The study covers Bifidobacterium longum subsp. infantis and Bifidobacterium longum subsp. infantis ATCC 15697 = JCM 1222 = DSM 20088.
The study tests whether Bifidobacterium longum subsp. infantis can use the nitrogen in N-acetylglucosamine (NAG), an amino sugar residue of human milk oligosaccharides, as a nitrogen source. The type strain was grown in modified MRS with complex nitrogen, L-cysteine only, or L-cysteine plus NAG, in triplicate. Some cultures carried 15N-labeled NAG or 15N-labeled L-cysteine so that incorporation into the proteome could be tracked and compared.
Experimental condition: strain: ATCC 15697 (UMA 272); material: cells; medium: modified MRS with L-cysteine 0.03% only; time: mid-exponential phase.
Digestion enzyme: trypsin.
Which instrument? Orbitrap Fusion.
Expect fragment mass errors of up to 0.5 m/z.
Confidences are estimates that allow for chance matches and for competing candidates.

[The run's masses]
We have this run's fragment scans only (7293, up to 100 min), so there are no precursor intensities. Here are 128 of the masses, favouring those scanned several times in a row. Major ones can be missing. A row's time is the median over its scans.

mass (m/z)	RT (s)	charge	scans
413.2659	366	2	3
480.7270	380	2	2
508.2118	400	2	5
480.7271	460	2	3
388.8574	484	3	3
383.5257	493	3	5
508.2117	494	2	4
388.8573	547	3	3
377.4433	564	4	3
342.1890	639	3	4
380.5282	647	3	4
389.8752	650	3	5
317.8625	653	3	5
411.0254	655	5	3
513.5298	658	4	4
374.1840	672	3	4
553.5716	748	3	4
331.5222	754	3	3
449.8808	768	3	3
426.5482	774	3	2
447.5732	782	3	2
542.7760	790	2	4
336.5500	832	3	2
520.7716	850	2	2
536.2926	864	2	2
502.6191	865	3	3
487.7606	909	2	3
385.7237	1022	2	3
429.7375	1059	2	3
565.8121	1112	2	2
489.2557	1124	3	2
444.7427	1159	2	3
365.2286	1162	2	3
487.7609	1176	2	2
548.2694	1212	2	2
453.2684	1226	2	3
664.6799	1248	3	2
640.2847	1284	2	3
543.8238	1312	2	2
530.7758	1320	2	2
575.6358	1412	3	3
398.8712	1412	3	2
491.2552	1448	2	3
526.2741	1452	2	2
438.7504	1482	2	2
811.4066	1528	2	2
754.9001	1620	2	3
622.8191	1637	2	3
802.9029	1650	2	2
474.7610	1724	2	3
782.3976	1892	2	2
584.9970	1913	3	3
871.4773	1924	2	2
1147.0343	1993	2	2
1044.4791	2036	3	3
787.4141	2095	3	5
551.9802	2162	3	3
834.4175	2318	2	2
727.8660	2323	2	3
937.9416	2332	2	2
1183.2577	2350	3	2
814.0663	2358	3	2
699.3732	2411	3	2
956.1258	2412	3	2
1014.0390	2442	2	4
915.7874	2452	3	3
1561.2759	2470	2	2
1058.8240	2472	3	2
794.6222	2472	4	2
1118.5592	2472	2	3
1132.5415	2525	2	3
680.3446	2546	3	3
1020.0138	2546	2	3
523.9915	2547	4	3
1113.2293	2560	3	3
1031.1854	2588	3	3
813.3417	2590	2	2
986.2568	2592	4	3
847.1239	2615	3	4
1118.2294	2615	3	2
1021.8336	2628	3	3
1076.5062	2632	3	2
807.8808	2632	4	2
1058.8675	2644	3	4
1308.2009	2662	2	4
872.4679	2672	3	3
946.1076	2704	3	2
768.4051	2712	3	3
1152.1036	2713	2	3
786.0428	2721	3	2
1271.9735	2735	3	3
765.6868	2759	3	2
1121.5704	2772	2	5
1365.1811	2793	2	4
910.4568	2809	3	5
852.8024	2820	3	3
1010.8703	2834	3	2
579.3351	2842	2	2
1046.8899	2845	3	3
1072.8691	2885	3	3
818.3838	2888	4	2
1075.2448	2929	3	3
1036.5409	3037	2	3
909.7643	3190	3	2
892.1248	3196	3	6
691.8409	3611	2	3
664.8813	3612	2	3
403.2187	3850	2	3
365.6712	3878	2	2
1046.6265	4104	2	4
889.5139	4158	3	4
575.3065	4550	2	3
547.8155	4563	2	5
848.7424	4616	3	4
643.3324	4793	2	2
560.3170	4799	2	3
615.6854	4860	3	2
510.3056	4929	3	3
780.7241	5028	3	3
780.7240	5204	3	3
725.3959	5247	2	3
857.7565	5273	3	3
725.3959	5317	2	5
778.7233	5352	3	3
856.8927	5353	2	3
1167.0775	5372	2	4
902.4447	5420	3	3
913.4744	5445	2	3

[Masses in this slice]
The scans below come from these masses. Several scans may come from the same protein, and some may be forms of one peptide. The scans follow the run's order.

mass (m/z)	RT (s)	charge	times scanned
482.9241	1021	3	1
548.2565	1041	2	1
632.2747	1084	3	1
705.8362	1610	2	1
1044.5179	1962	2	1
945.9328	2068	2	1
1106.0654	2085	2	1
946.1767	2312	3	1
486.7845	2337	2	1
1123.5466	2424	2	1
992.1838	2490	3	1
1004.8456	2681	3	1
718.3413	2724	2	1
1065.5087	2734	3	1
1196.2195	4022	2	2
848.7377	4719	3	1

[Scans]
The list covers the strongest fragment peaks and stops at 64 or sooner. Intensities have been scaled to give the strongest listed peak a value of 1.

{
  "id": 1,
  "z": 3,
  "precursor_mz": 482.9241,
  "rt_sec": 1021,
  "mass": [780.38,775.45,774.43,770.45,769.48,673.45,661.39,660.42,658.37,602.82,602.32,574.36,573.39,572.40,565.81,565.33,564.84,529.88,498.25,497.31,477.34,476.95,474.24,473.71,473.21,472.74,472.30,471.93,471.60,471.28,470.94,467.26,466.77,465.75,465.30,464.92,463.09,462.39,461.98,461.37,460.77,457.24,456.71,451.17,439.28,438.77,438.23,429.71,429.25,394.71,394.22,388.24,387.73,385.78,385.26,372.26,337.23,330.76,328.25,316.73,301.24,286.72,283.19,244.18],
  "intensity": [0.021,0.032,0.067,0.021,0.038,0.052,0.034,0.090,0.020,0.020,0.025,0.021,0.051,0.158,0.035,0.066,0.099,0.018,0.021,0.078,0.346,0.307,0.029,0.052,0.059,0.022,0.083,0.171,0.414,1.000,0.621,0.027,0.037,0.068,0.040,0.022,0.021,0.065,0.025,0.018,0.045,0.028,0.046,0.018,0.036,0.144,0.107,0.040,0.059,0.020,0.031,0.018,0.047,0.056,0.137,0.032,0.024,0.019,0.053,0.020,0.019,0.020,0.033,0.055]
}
Explained peaks: y2 at 244.18, b3-H2O at 283.19, b3 at 301.24, y6++ at 337.23, y3 at 372.26, y7-H2O++ at 385.26, b7++ at 387.73, y7++ at 394.22, b8++ at 438.23, y4 at 471.28, p-H2O+++ at 477.34, b5 at 497.31, b5 iso1 at 498.25, y10-H2O++ at 564.84, y5 at 572.40, y5 iso1 at 573.39, b11++ at 602.32, b6 at 660.42, b6 iso1 at 661.39, y6 at 673.45, b7 at 774.43, b7 iso1 at 775.45
First choice: DGKPVYNTTVQPK
Probability correct: 99%

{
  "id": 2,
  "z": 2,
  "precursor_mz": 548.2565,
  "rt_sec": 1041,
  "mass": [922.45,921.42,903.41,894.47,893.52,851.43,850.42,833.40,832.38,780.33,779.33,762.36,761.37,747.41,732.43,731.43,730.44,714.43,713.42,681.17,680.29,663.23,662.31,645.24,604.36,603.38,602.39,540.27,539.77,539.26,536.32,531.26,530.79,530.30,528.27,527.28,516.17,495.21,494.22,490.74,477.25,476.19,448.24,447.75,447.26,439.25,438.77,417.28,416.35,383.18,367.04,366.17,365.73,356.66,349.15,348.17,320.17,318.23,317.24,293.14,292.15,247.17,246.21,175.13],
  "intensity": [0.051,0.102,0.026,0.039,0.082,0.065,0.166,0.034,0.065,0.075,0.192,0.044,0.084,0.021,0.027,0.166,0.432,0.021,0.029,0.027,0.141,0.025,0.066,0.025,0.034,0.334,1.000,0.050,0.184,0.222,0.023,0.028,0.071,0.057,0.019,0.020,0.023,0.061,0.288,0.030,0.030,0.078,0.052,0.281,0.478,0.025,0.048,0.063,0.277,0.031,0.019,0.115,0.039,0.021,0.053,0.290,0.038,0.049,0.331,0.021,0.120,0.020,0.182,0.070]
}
Explained peaks: y2 at 246.21, y3 at 317.24, b3-H2O at 348.17, y7++ at 365.73, b3 at 366.17, b3 iso1 at 367.04, y4 at 416.35, y4 iso1 at 417.28, y8++ at 447.26, b4-H2O at 476.19, b4 at 494.22, b4 iso1 at 495.21, y5-H2O at 527.28, p-H2O++ at 539.26, y6 at 602.39, y6 iso1 at 603.38, b6-H2O at 662.31, b6 at 680.29, b6 iso1 at 681.17, y7-NH3 at 713.42, y7 at 730.44, y7 iso1 at 731.43, b7-H2O at 761.37, b7 at 779.33, b7 iso1 at 780.33, b8-H2O at 832.38, b8 at 850.42, b8 iso1 at 851.43, y8 at 893.52, y8 iso1 at 894.47, b9-H2O at 903.41, b9 at 921.42, b9 iso1 at 922.45
First choice: DSYQGEVAAR
Probability correct: 99%

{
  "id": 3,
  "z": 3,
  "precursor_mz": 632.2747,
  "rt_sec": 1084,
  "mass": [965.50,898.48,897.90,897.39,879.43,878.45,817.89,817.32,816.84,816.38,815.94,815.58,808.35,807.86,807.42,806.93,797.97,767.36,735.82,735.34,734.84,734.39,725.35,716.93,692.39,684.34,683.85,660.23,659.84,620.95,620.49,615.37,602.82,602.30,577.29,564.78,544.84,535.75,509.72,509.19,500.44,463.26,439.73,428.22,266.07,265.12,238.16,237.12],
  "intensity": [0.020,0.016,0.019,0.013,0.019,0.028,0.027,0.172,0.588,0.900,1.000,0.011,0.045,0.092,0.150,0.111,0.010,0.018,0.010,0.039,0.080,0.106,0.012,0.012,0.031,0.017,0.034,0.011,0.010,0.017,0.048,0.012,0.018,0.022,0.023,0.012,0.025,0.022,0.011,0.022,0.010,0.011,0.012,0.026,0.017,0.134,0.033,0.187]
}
Explained peaks: a2 at 237.12, b2 at 265.12, b3 at 428.22, b8++ at 509.19, b9-H2O++ at 535.75, b9++ at 544.84, y5 at 577.29, y12++ at 683.85, y6 at 692.39, y13++ at 734.39, y14-H2O++ at 806.93, y7 at 807.42, y14++ at 815.94, y8 at 878.45, y8 iso1 at 879.43, y9 at 965.50
First choice: TYYTTHYSADDNTNTK
Probability correct: 99%

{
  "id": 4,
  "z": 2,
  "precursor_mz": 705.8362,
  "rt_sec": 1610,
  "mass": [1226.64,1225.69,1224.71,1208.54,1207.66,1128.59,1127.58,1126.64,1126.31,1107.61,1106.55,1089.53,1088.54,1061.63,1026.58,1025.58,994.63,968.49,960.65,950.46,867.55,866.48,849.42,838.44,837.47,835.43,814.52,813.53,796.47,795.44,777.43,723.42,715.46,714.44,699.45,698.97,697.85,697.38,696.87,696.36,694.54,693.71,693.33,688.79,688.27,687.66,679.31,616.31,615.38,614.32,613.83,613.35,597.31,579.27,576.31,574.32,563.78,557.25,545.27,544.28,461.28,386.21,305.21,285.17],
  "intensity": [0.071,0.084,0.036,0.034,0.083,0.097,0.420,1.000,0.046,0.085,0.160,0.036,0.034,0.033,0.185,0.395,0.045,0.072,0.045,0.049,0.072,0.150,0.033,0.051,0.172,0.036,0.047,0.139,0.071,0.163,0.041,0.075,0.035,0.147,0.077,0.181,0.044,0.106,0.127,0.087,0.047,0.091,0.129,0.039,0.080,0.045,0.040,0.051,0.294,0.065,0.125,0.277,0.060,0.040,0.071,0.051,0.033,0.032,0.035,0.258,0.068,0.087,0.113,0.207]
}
Explained peaks: b3 at 285.17, y3 at 305.21, b4 at 386.21, y5 at 461.28, b6-NH3 at 557.25, y11++ at 563.78, b6 at 574.32, y6 at 576.31, y12++ at 613.35, b7 at 688.27, p-H2O++ at 696.87, y7 at 723.42, b8 at 835.43, y8 at 837.47, y8 iso1 at 838.44, y9 at 968.49, y10 at 1025.58, y10 iso1 at 1026.58, b11-H2O at 1088.54, b11-NH3 at 1089.53, b11 at 1106.55, b11 iso1 at 1107.61, y11 at 1126.64, y11 iso1 at 1127.58, b12 or y12-H2O at 1207.66, y12 at 1225.69, y12 iso1 at 1226.64
First choice: NAVTGMNFDGVTGK
Probability correct: 99%

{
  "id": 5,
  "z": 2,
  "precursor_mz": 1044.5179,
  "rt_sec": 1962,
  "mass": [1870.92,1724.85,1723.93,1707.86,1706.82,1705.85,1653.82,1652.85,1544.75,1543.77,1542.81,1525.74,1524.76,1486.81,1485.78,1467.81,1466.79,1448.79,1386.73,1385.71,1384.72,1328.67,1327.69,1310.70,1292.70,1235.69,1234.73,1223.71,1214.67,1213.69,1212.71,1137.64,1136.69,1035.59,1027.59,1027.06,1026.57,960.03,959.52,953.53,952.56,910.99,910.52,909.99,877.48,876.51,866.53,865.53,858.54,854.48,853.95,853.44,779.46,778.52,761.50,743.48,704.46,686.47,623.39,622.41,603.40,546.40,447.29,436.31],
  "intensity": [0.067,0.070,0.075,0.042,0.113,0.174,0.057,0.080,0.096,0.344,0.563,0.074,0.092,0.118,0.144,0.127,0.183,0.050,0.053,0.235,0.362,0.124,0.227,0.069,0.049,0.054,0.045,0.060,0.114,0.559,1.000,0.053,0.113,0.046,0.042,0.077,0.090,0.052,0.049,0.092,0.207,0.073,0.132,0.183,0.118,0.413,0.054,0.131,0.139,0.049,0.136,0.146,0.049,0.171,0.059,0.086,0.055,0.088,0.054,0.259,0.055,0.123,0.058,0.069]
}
Explained peaks: y4 at 436.31, b5 at 546.40, b6 at 603.40, y6 at 622.41, y6 iso1 at 623.39, b7-H2O at 686.47, b8-H2O at 743.48, y8 at 778.52, y8 iso1 at 779.46, y17++ at 853.44, b9-H2O at 858.54, y9 at 865.53, y9 iso1 at 866.53, b9 at 876.51, b9 iso1 at 877.48, y18++ at 909.99, y10 at 952.56, y10 iso1 at 953.53, y19++ at 959.52, p-H2O++ at 1035.59, b11 at 1136.69, b11 iso1 at 1137.64, y12 at 1212.71, y12 iso1 at 1213.69, b12 at 1223.71, b13-H2O at 1292.70, y13 at 1327.69, y13 iso1 at 1328.67, y14 at 1384.72, y14 iso1 at 1385.71, b15-H2O at 1448.79, b15 at 1466.79, b15 iso1 at 1467.81, y15 at 1485.78, y15 iso1 at 1486.81, y16-H2O at 1524.76, y16 at 1542.81, y16 iso1 at 1543.77, b17 at 1652.85, b17 iso1 at 1653.82, y17 at 1705.85, y17 iso1 at 1706.82, b18 at 1723.93, b18 iso1 at 1724.85, b19 at 1870.92
First choice: VAVLYGTGDPYSSGVGEAFAK
Probability correct: 99%

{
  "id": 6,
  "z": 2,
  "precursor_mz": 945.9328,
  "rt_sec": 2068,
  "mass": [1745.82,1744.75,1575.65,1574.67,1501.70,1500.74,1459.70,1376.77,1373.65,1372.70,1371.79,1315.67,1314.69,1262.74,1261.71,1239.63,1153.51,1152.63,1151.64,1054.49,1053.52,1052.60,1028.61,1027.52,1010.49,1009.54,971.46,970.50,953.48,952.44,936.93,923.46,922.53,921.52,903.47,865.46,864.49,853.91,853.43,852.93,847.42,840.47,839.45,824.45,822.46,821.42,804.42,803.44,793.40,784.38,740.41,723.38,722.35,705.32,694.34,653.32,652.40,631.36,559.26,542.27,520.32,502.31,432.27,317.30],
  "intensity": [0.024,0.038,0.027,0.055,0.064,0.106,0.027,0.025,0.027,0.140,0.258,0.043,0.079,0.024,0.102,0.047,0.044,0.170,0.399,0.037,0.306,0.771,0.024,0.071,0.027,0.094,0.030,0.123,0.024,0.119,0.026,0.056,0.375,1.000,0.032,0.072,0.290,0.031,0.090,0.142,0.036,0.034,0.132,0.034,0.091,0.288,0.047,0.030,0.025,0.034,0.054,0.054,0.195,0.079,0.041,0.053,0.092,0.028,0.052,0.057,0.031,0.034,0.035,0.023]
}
Explained peaks: y3 at 317.30, y4 at 432.27, b5-H2O at 502.31, b5 at 520.32, b6-H2O at 559.26, y6 at 652.40, b7-H2O at 722.35, b7 at 740.41, b8-H2O at 821.42, b8-H2O iso1 at 822.46, y15++ at 824.45, b8 at 839.45, b8 iso1 at 840.47, y8-NH3 at 847.42, y16++ at 852.93, y8 at 864.49, y8 iso1 at 865.46, y9-H2O at 903.47, y9 at 921.52, y9 iso1 at 922.53, p-H2O++ at 936.93, b9-H2O at 952.44, b9-H2O iso1 at 953.48, b9 at 970.50, b9 iso1 at 971.46, b10-H2O at 1009.54, b10-H2O iso1 at 1010.49, b10 at 1027.52, b10 iso1 at 1028.61, y10 at 1052.60, y10 iso1 at 1053.52, y11 at 1151.64, y11 iso1 at 1152.63, b12 at 1239.63, y12 at 1314.69, y12 iso1 at 1315.67, y13 at 1371.79, y13 iso1 at 1372.70, b14 at 1459.70, y14 at 1500.74, y14 iso1 at 1501.70, b15 at 1574.67, b15 iso1 at 1575.65, b17 at 1744.75, b17 iso1 at 1745.82
First choice: SVGFEGYVMGPDGYDGLK
Probability correct: 99%

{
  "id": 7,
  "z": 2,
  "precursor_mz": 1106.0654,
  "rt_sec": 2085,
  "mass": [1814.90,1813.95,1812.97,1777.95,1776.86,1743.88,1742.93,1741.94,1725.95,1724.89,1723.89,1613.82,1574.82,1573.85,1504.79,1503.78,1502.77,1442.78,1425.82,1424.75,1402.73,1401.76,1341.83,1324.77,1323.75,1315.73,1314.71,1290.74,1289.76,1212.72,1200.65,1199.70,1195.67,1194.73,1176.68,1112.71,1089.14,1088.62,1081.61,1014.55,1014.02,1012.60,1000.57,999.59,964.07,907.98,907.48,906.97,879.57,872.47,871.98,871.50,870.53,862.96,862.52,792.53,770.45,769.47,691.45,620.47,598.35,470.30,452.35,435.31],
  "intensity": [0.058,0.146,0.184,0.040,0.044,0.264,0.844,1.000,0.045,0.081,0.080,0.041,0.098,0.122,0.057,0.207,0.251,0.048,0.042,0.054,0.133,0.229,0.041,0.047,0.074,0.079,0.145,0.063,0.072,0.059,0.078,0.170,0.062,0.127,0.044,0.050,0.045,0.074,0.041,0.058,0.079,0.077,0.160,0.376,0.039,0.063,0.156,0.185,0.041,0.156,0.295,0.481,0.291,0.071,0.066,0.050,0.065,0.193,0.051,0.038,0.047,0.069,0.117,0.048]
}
Explained peaks: y3 at 435.31, b5-H2O at 452.35, b5 at 470.30, y4 at 598.35, b7-H2O at 620.47, b8-H2O at 691.45, y6 at 769.47, y6 iso1 at 770.45, b9-H2O at 792.53, y16-H2O++ at 862.52, y7 at 870.53, y16++ at 871.50, b10-H2O at 879.57, y17++ at 906.97, y8 at 999.59, y8 iso1 at 1000.57, b11 at 1012.60, y19++ at 1014.02, b12-H2O at 1081.61, y9 at 1112.71, b13-H2O at 1194.73, b13-H2O iso1 at 1195.67, y10 at 1199.70, y10 iso1 at 1200.65, b13 at 1212.72, y11 at 1314.71, y11 iso1 at 1315.73, b14-H2O at 1323.75, b14 at 1341.83, y12 at 1401.76, y12 iso1 at 1402.73, b15-H2O at 1424.75, b15 at 1442.78, y13 at 1502.77, y13 iso1 at 1503.78, y14 at 1573.85, y14 iso1 at 1574.82, b17 at 1613.82, y16-H2O at 1723.89, y16 at 1741.94, y16 iso1 at 1742.93, b18 at 1776.86, b18 iso1 at 1777.95, y17 at 1812.97, y17 iso1 at 1813.95
First choice: LATIAPAATSDSIETGNYLFR
Probability correct: 99%

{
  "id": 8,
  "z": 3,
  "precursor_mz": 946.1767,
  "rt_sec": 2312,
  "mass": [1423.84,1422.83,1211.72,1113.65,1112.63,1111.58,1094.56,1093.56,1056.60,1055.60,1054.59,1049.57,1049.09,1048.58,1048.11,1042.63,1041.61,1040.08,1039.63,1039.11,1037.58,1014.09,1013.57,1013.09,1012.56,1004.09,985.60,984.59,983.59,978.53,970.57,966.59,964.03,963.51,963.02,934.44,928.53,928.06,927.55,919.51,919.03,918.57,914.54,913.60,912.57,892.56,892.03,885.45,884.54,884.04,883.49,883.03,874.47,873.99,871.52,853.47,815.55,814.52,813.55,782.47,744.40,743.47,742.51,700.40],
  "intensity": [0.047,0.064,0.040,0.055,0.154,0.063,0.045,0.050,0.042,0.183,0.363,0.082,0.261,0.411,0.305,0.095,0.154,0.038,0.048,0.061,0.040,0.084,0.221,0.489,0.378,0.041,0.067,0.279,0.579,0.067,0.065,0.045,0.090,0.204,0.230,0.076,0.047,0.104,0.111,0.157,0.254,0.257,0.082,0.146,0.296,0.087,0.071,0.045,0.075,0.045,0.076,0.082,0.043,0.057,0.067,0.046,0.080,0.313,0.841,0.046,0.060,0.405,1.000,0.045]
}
Explained peaks: b7 at 700.40, y7 at 742.51, y7 iso1 at 743.47, y8 at 813.55, y8 iso1 at 814.52, b19-H2O++ or y19-H2O++ at 883.03, y9 at 912.57, y9 iso1 at 913.60, b20-H2O++ or y20-H2O++ at 918.57, y20++ or b20++ at 927.55, b21++ at 963.02, y10 or b10 at 983.59, b22++ or y22++ at 1012.56, b23-H2O++ at 1039.11, b23++ at 1048.11, b11 or y11 at 1054.59, b12 at 1111.58, b15 at 1422.83, b15 iso1 at 1423.84
First choice: LSGDNNVLAVAGPTISATTAAVAPLADQAK
Probability correct: 90%

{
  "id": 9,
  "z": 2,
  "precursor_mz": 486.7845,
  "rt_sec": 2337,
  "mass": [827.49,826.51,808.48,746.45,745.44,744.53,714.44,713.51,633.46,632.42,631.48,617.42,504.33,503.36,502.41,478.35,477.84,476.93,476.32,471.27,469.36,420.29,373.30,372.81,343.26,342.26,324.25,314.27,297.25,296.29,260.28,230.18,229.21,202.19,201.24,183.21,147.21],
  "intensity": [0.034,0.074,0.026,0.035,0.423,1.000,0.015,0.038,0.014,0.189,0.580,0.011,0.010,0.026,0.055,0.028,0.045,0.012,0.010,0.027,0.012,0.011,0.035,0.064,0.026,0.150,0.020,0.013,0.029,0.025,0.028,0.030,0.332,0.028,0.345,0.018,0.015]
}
Explained peaks: y1 at 147.21, a2 at 201.24, b2 at 229.21, y2 at 260.28, a3 at 314.27, b3-H2O at 324.25, b3 at 342.26, y6++ at 372.81, y3 at 373.30, b4 at 471.27, p-H2O++ at 477.84, y4 at 502.41, y5 at 631.48, y5 iso1 at 632.42, b6 at 713.51, b6 iso1 at 714.44, y6 at 744.53, y6 iso1 at 745.44, b7-H2O at 808.48, b7 at 826.51, b7 iso1 at 827.49
First choice: DLIEELLK
Probability correct: 99%

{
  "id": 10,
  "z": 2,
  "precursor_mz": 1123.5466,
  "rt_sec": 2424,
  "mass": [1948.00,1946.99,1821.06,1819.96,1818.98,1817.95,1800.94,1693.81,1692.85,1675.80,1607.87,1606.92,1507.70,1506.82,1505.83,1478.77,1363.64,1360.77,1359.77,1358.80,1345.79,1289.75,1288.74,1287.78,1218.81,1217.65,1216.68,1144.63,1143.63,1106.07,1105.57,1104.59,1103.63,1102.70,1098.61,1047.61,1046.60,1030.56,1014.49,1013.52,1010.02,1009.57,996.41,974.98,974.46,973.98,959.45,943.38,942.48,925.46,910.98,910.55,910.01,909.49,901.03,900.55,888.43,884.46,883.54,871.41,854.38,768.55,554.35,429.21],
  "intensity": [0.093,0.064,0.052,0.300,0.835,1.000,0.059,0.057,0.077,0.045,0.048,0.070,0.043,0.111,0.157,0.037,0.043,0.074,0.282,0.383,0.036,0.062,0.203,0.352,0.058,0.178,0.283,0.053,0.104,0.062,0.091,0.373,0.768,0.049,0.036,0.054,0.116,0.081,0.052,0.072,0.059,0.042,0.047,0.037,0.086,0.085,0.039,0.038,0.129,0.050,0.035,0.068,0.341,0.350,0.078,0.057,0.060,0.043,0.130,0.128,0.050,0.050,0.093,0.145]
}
Explained peaks: b4 at 429.21, y4 at 554.35, y6 at 768.55, b8-NH3 at 871.41, y7 at 883.54, y7 iso1 at 884.46, b8 at 888.43, y16-H2O++ at 900.55, y16++ at 909.49, b9-NH3 at 942.48, b9-NH3 iso1 at 943.38, b9 at 959.45, y17++ at 974.46, y18++ at 1009.57, b10-NH3 at 1013.52, b10-NH3 iso1 at 1014.49, b10 at 1030.56, y8 at 1046.60, y8 iso1 at 1047.61, y9 at 1103.63, y9 iso1 at 1104.59, b11 at 1143.63, b11 iso1 at 1144.63, y10 at 1216.68, y10 iso1 at 1217.65, y11 at 1287.78, y11 iso1 at 1288.74, b13-H2O at 1345.79, y12 at 1358.80, y12 iso1 at 1359.77, b13 at 1363.64, b14 at 1478.77, y13 at 1505.83, y13 iso1 at 1506.82, y14 at 1606.92, y14 iso1 at 1607.87, b16-NH3 at 1675.80, b16 at 1692.85, b16 iso1 at 1693.81, y16-NH3 at 1800.94, y16 at 1817.95, y16 iso1 at 1818.98, y17 at 1946.99, y17 iso1 at 1948.00
First choice: NNAEPNTFAALGYDTIYMLK
Probability correct: 70%
Lower-ranked matches: NNAEPNTFAALGYDTIYMIK, 30%

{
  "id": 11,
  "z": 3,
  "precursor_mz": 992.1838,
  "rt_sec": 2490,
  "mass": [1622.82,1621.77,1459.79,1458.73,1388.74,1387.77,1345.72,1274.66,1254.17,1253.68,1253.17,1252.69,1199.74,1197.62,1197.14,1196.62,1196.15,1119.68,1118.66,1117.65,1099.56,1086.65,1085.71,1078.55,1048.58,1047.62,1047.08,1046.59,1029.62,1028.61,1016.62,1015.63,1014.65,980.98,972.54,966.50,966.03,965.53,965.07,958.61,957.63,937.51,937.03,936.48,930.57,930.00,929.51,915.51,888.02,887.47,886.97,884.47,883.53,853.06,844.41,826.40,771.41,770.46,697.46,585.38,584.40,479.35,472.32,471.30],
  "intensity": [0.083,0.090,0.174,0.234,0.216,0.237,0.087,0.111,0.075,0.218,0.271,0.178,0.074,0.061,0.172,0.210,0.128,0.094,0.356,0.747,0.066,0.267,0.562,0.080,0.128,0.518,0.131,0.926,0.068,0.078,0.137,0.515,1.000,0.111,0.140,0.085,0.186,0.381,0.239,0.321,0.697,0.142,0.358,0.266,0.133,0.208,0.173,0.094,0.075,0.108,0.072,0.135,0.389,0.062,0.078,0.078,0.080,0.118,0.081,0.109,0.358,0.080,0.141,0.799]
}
Explained peaks: y4 at 471.30, y4 iso1 at 472.32, y8++ at 479.35, y5 at 584.40, y5 iso1 at 585.38, y6 at 697.46, b8 at 770.46, b9 at 883.53, b9 iso1 at 884.47, b16-H2O++ at 886.97, y16++ at 929.51, b17-H2O++ at 936.48, y8 at 957.63, y8 iso1 at 958.61, y17++ at 965.07, b18++ at 980.98, y9 at 1014.65, y9 iso1 at 1015.63, b10-H2O at 1028.61, b10 or y18++ at 1046.59, y10 at 1085.71, y10 iso1 at 1086.65, b11-H2O at 1099.56, b11 at 1117.65, b11 iso1 at 1118.66, b22++ at 1196.15, b23++ at 1252.69, y12-H2O at 1253.68
First choice: IQASGAELLYAPYYYSVAGPYIIPQAR
Probability correct: 90%

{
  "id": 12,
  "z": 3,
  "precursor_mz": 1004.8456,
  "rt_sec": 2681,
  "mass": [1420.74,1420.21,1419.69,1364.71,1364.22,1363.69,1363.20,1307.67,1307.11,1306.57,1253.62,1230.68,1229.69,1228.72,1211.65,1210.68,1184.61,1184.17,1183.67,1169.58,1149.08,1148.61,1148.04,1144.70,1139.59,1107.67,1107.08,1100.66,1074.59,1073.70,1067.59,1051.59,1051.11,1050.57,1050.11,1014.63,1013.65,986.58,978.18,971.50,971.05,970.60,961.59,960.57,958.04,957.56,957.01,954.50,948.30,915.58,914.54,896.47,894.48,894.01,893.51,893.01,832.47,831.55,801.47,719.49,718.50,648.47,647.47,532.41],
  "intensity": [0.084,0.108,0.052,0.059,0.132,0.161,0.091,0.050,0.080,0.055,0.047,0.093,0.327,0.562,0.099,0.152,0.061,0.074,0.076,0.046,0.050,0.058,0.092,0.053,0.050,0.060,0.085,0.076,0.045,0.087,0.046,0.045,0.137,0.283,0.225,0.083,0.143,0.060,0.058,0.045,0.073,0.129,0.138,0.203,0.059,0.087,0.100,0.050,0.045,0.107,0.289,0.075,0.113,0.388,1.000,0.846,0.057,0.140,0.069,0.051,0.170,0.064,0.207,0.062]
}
Explained peaks: y4 at 532.41, y5 at 647.47, y5 iso1 at 648.47, y6 at 718.50, y6 iso1 at 719.49, b8 at 801.47, y7 at 831.55, y7 iso1 at 832.47, y16++ at 893.01, b9-H2O at 896.47, b9 at 914.54, b9 iso1 at 915.58, y17++ at 957.01, y8 at 960.57, y8 iso1 at 961.59, b19++ at 970.60, b10 at 1013.65, b10 iso1 at 1014.63, y19++ at 1050.11, y9 at 1073.70, y9 iso1 at 1074.59, b11 at 1100.66, y10 at 1144.70, b22++ at 1148.04, b23++ at 1183.67, b12-H2O at 1210.68, b12 at 1228.72, b12 iso1 at 1229.69, b25++ at 1307.11, b26++ or y25-H2O++ at 1363.20, b27++ at 1419.69
First choice: LGVDTDSLIVSQPDNGEQALEIADMLIR
Probability correct: 90%

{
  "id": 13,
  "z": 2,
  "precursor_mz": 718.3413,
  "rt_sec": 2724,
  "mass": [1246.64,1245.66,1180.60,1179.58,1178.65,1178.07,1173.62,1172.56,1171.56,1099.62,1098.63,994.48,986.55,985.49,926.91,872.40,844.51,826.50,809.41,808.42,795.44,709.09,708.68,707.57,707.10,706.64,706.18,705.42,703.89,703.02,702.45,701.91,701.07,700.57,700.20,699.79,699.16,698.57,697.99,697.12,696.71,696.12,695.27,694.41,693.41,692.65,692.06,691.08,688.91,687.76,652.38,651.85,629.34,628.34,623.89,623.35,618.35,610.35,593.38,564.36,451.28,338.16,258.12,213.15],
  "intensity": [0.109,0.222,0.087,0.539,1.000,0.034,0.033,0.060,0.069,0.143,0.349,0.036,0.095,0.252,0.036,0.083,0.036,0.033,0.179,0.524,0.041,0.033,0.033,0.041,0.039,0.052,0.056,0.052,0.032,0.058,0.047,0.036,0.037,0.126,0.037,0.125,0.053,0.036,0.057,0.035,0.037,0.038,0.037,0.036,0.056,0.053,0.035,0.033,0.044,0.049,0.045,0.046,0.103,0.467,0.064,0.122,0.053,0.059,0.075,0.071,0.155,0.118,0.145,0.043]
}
Explained peaks: b3 at 258.12, y3 at 338.16, y4 at 451.28, y5 at 564.36, b6-H2O at 610.35, b6 at 628.34, b6 iso1 at 629.34, y6 at 693.41, y7 at 808.42, y7 iso1 at 809.41, b8 at 872.40, b9 at 985.49, b9 iso1 at 986.55, y8 at 994.48, b10 at 1098.63, b10 iso1 at 1099.62, y10 at 1178.65, y10 iso1 at 1179.58, b11 at 1245.66, b11 iso1 at 1246.64
First choice: SAVPSWDEILFGD
Probability correct: 99%

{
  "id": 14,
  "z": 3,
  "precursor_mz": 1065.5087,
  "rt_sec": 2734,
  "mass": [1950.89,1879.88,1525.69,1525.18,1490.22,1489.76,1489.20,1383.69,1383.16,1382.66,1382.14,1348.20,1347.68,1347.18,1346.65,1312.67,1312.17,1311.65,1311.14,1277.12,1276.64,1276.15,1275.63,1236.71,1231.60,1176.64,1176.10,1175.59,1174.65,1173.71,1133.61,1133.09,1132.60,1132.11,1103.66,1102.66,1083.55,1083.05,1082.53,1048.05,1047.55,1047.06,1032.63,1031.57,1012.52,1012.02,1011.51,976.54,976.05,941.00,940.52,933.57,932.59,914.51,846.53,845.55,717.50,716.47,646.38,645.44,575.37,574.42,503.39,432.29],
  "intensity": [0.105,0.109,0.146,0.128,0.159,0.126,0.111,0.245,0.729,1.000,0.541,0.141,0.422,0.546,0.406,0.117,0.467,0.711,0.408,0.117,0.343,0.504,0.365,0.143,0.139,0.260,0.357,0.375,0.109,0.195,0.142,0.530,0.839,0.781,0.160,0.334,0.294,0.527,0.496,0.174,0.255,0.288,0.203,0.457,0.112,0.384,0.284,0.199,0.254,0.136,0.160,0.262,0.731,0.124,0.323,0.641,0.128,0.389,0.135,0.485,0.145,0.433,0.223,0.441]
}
Explained peaks: y4 at 432.29, y5 at 503.39, y6 at 574.42, y6 iso1 at 575.37, y7 at 645.44, y7 iso1 at 646.38, y8 at 716.47, y8 iso1 at 717.50, y9 at 845.55, y10-H2O at 914.51, y10 at 932.59, b19++ at 940.52, b20++ at 976.05, b21++ at 1011.51, y11 at 1031.57, y11 iso1 at 1032.63, b22++ at 1047.06, b23++ at 1082.53, y12 at 1102.66, y12 iso1 at 1103.66, b24++ at 1132.11, y13 at 1173.71, y13 iso1 at 1174.65, b12 at 1236.71, b27++ at 1275.63, b28++ at 1311.14, b29++ at 1346.65, b30++ at 1382.14, b33++ at 1525.18, b19 at 1879.88, b20 at 1950.89
First choice: AEFGLIGSADQFAEDGEAAAAAAVSEAAAADVAK
Probability correct: 90%

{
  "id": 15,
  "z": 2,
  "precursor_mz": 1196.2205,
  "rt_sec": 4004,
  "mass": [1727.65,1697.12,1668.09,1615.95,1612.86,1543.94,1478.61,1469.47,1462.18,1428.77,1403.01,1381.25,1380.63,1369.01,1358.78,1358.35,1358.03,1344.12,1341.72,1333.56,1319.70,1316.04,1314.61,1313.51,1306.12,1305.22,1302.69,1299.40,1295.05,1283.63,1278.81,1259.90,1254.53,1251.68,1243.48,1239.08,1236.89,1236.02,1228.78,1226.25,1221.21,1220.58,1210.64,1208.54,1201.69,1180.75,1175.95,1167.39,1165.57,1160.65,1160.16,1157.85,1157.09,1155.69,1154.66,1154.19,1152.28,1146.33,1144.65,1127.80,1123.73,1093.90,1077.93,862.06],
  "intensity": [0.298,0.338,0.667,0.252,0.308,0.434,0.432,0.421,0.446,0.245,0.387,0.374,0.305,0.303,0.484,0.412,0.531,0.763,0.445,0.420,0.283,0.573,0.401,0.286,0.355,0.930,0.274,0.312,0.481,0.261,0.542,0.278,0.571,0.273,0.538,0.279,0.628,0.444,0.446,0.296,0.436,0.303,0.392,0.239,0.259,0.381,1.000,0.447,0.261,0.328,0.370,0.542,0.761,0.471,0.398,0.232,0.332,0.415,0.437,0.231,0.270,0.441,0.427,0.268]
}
Explained peaks: no ion series assigned
First choice: no peptide assigned

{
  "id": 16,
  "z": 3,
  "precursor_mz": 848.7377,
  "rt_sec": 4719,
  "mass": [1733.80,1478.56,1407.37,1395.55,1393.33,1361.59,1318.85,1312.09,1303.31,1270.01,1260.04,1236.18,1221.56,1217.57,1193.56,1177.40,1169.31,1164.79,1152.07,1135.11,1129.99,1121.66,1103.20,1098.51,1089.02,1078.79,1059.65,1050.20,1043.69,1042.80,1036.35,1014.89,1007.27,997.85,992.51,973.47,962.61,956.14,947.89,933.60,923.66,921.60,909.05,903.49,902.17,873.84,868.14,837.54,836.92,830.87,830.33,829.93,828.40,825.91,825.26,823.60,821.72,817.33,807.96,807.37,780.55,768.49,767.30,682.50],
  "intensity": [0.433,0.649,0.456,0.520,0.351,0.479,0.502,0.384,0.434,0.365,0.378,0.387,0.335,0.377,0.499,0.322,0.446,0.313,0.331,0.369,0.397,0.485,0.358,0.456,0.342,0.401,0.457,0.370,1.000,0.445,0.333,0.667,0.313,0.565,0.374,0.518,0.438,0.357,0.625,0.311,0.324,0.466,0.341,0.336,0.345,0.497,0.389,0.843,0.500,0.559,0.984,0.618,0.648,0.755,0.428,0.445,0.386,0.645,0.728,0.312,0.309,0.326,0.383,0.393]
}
Explained peaks: no ion series assigned
First choice: none found

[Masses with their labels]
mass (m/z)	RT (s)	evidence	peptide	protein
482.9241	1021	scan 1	DGKPVYNTTVQPK	Extracellular ligand-binding receptor (B7GPF8)
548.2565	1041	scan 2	DSYQGEVAAR	Extracellular ligand-binding receptor (B7GPF8)
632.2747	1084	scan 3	TYYTTHYSADDNTNTK	Extracellular ligand-binding receptor (B7GPF8)
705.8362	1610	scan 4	NAVTGMNFDGVTGK	Extracellular ligand-binding receptor (B7GPF8)
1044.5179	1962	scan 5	VAVLYGTGDPYSSGVGEAFAK	Extracellular ligand-binding receptor (B7GPF8)
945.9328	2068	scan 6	SVGFEGYVMGPDGYDGLK	Extracellular ligand-binding receptor (B7GPF8)
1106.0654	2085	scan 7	LATIAPAATSDSIETGNYLFR	Extracellular ligand-binding receptor (B7GPF8)
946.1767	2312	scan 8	LSGDNNVLAVAGPTISATTAAVAPLADQAK	Extracellular ligand-binding receptor (B7GPF8)
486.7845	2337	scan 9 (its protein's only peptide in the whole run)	DLIEELLK	PfkB domain protein (B7GQ97) (rests on one peptide)
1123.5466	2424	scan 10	NNAEPNTFAALGYDTIYMLK (I or L uncertain)	Extracellular ligand-binding receptor (B7GPF8)
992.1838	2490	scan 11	IQASGAELLYAPYYYSVAGPYIIPQAR	Extracellular ligand-binding receptor (B7GPF8)
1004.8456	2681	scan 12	LGVDTDSLIVSQPDNGEQALEIADMLIR	recA
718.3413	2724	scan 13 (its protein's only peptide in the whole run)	SAVPSWDEILFGD	DUF3071 domain-containing protein (B7GQI7) (rests on one peptide)
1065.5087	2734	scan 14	AEFGLIGSADQFAEDGEAAAAAAVSEAAAADVAK	recA
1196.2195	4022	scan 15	no label	-
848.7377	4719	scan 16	no label	-

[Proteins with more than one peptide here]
- Scans 1, 2, 3, 4, 5, 6, 7, 8, 10 and 11: 10 peptides of Extracellular ligand-binding receptor (Blon_0577, B7GPF8). These scans cover residues 107-157, 162-171, 182-202, 232-276, 287-302, 314-333, 350-363 and 383-395 of its 395 residues.
- Scans 12 and 14: 2 peptides of Protein RecA (recA, Q8G4G9). These scans cover residues 124-151 and 342-375 of its 397 residues.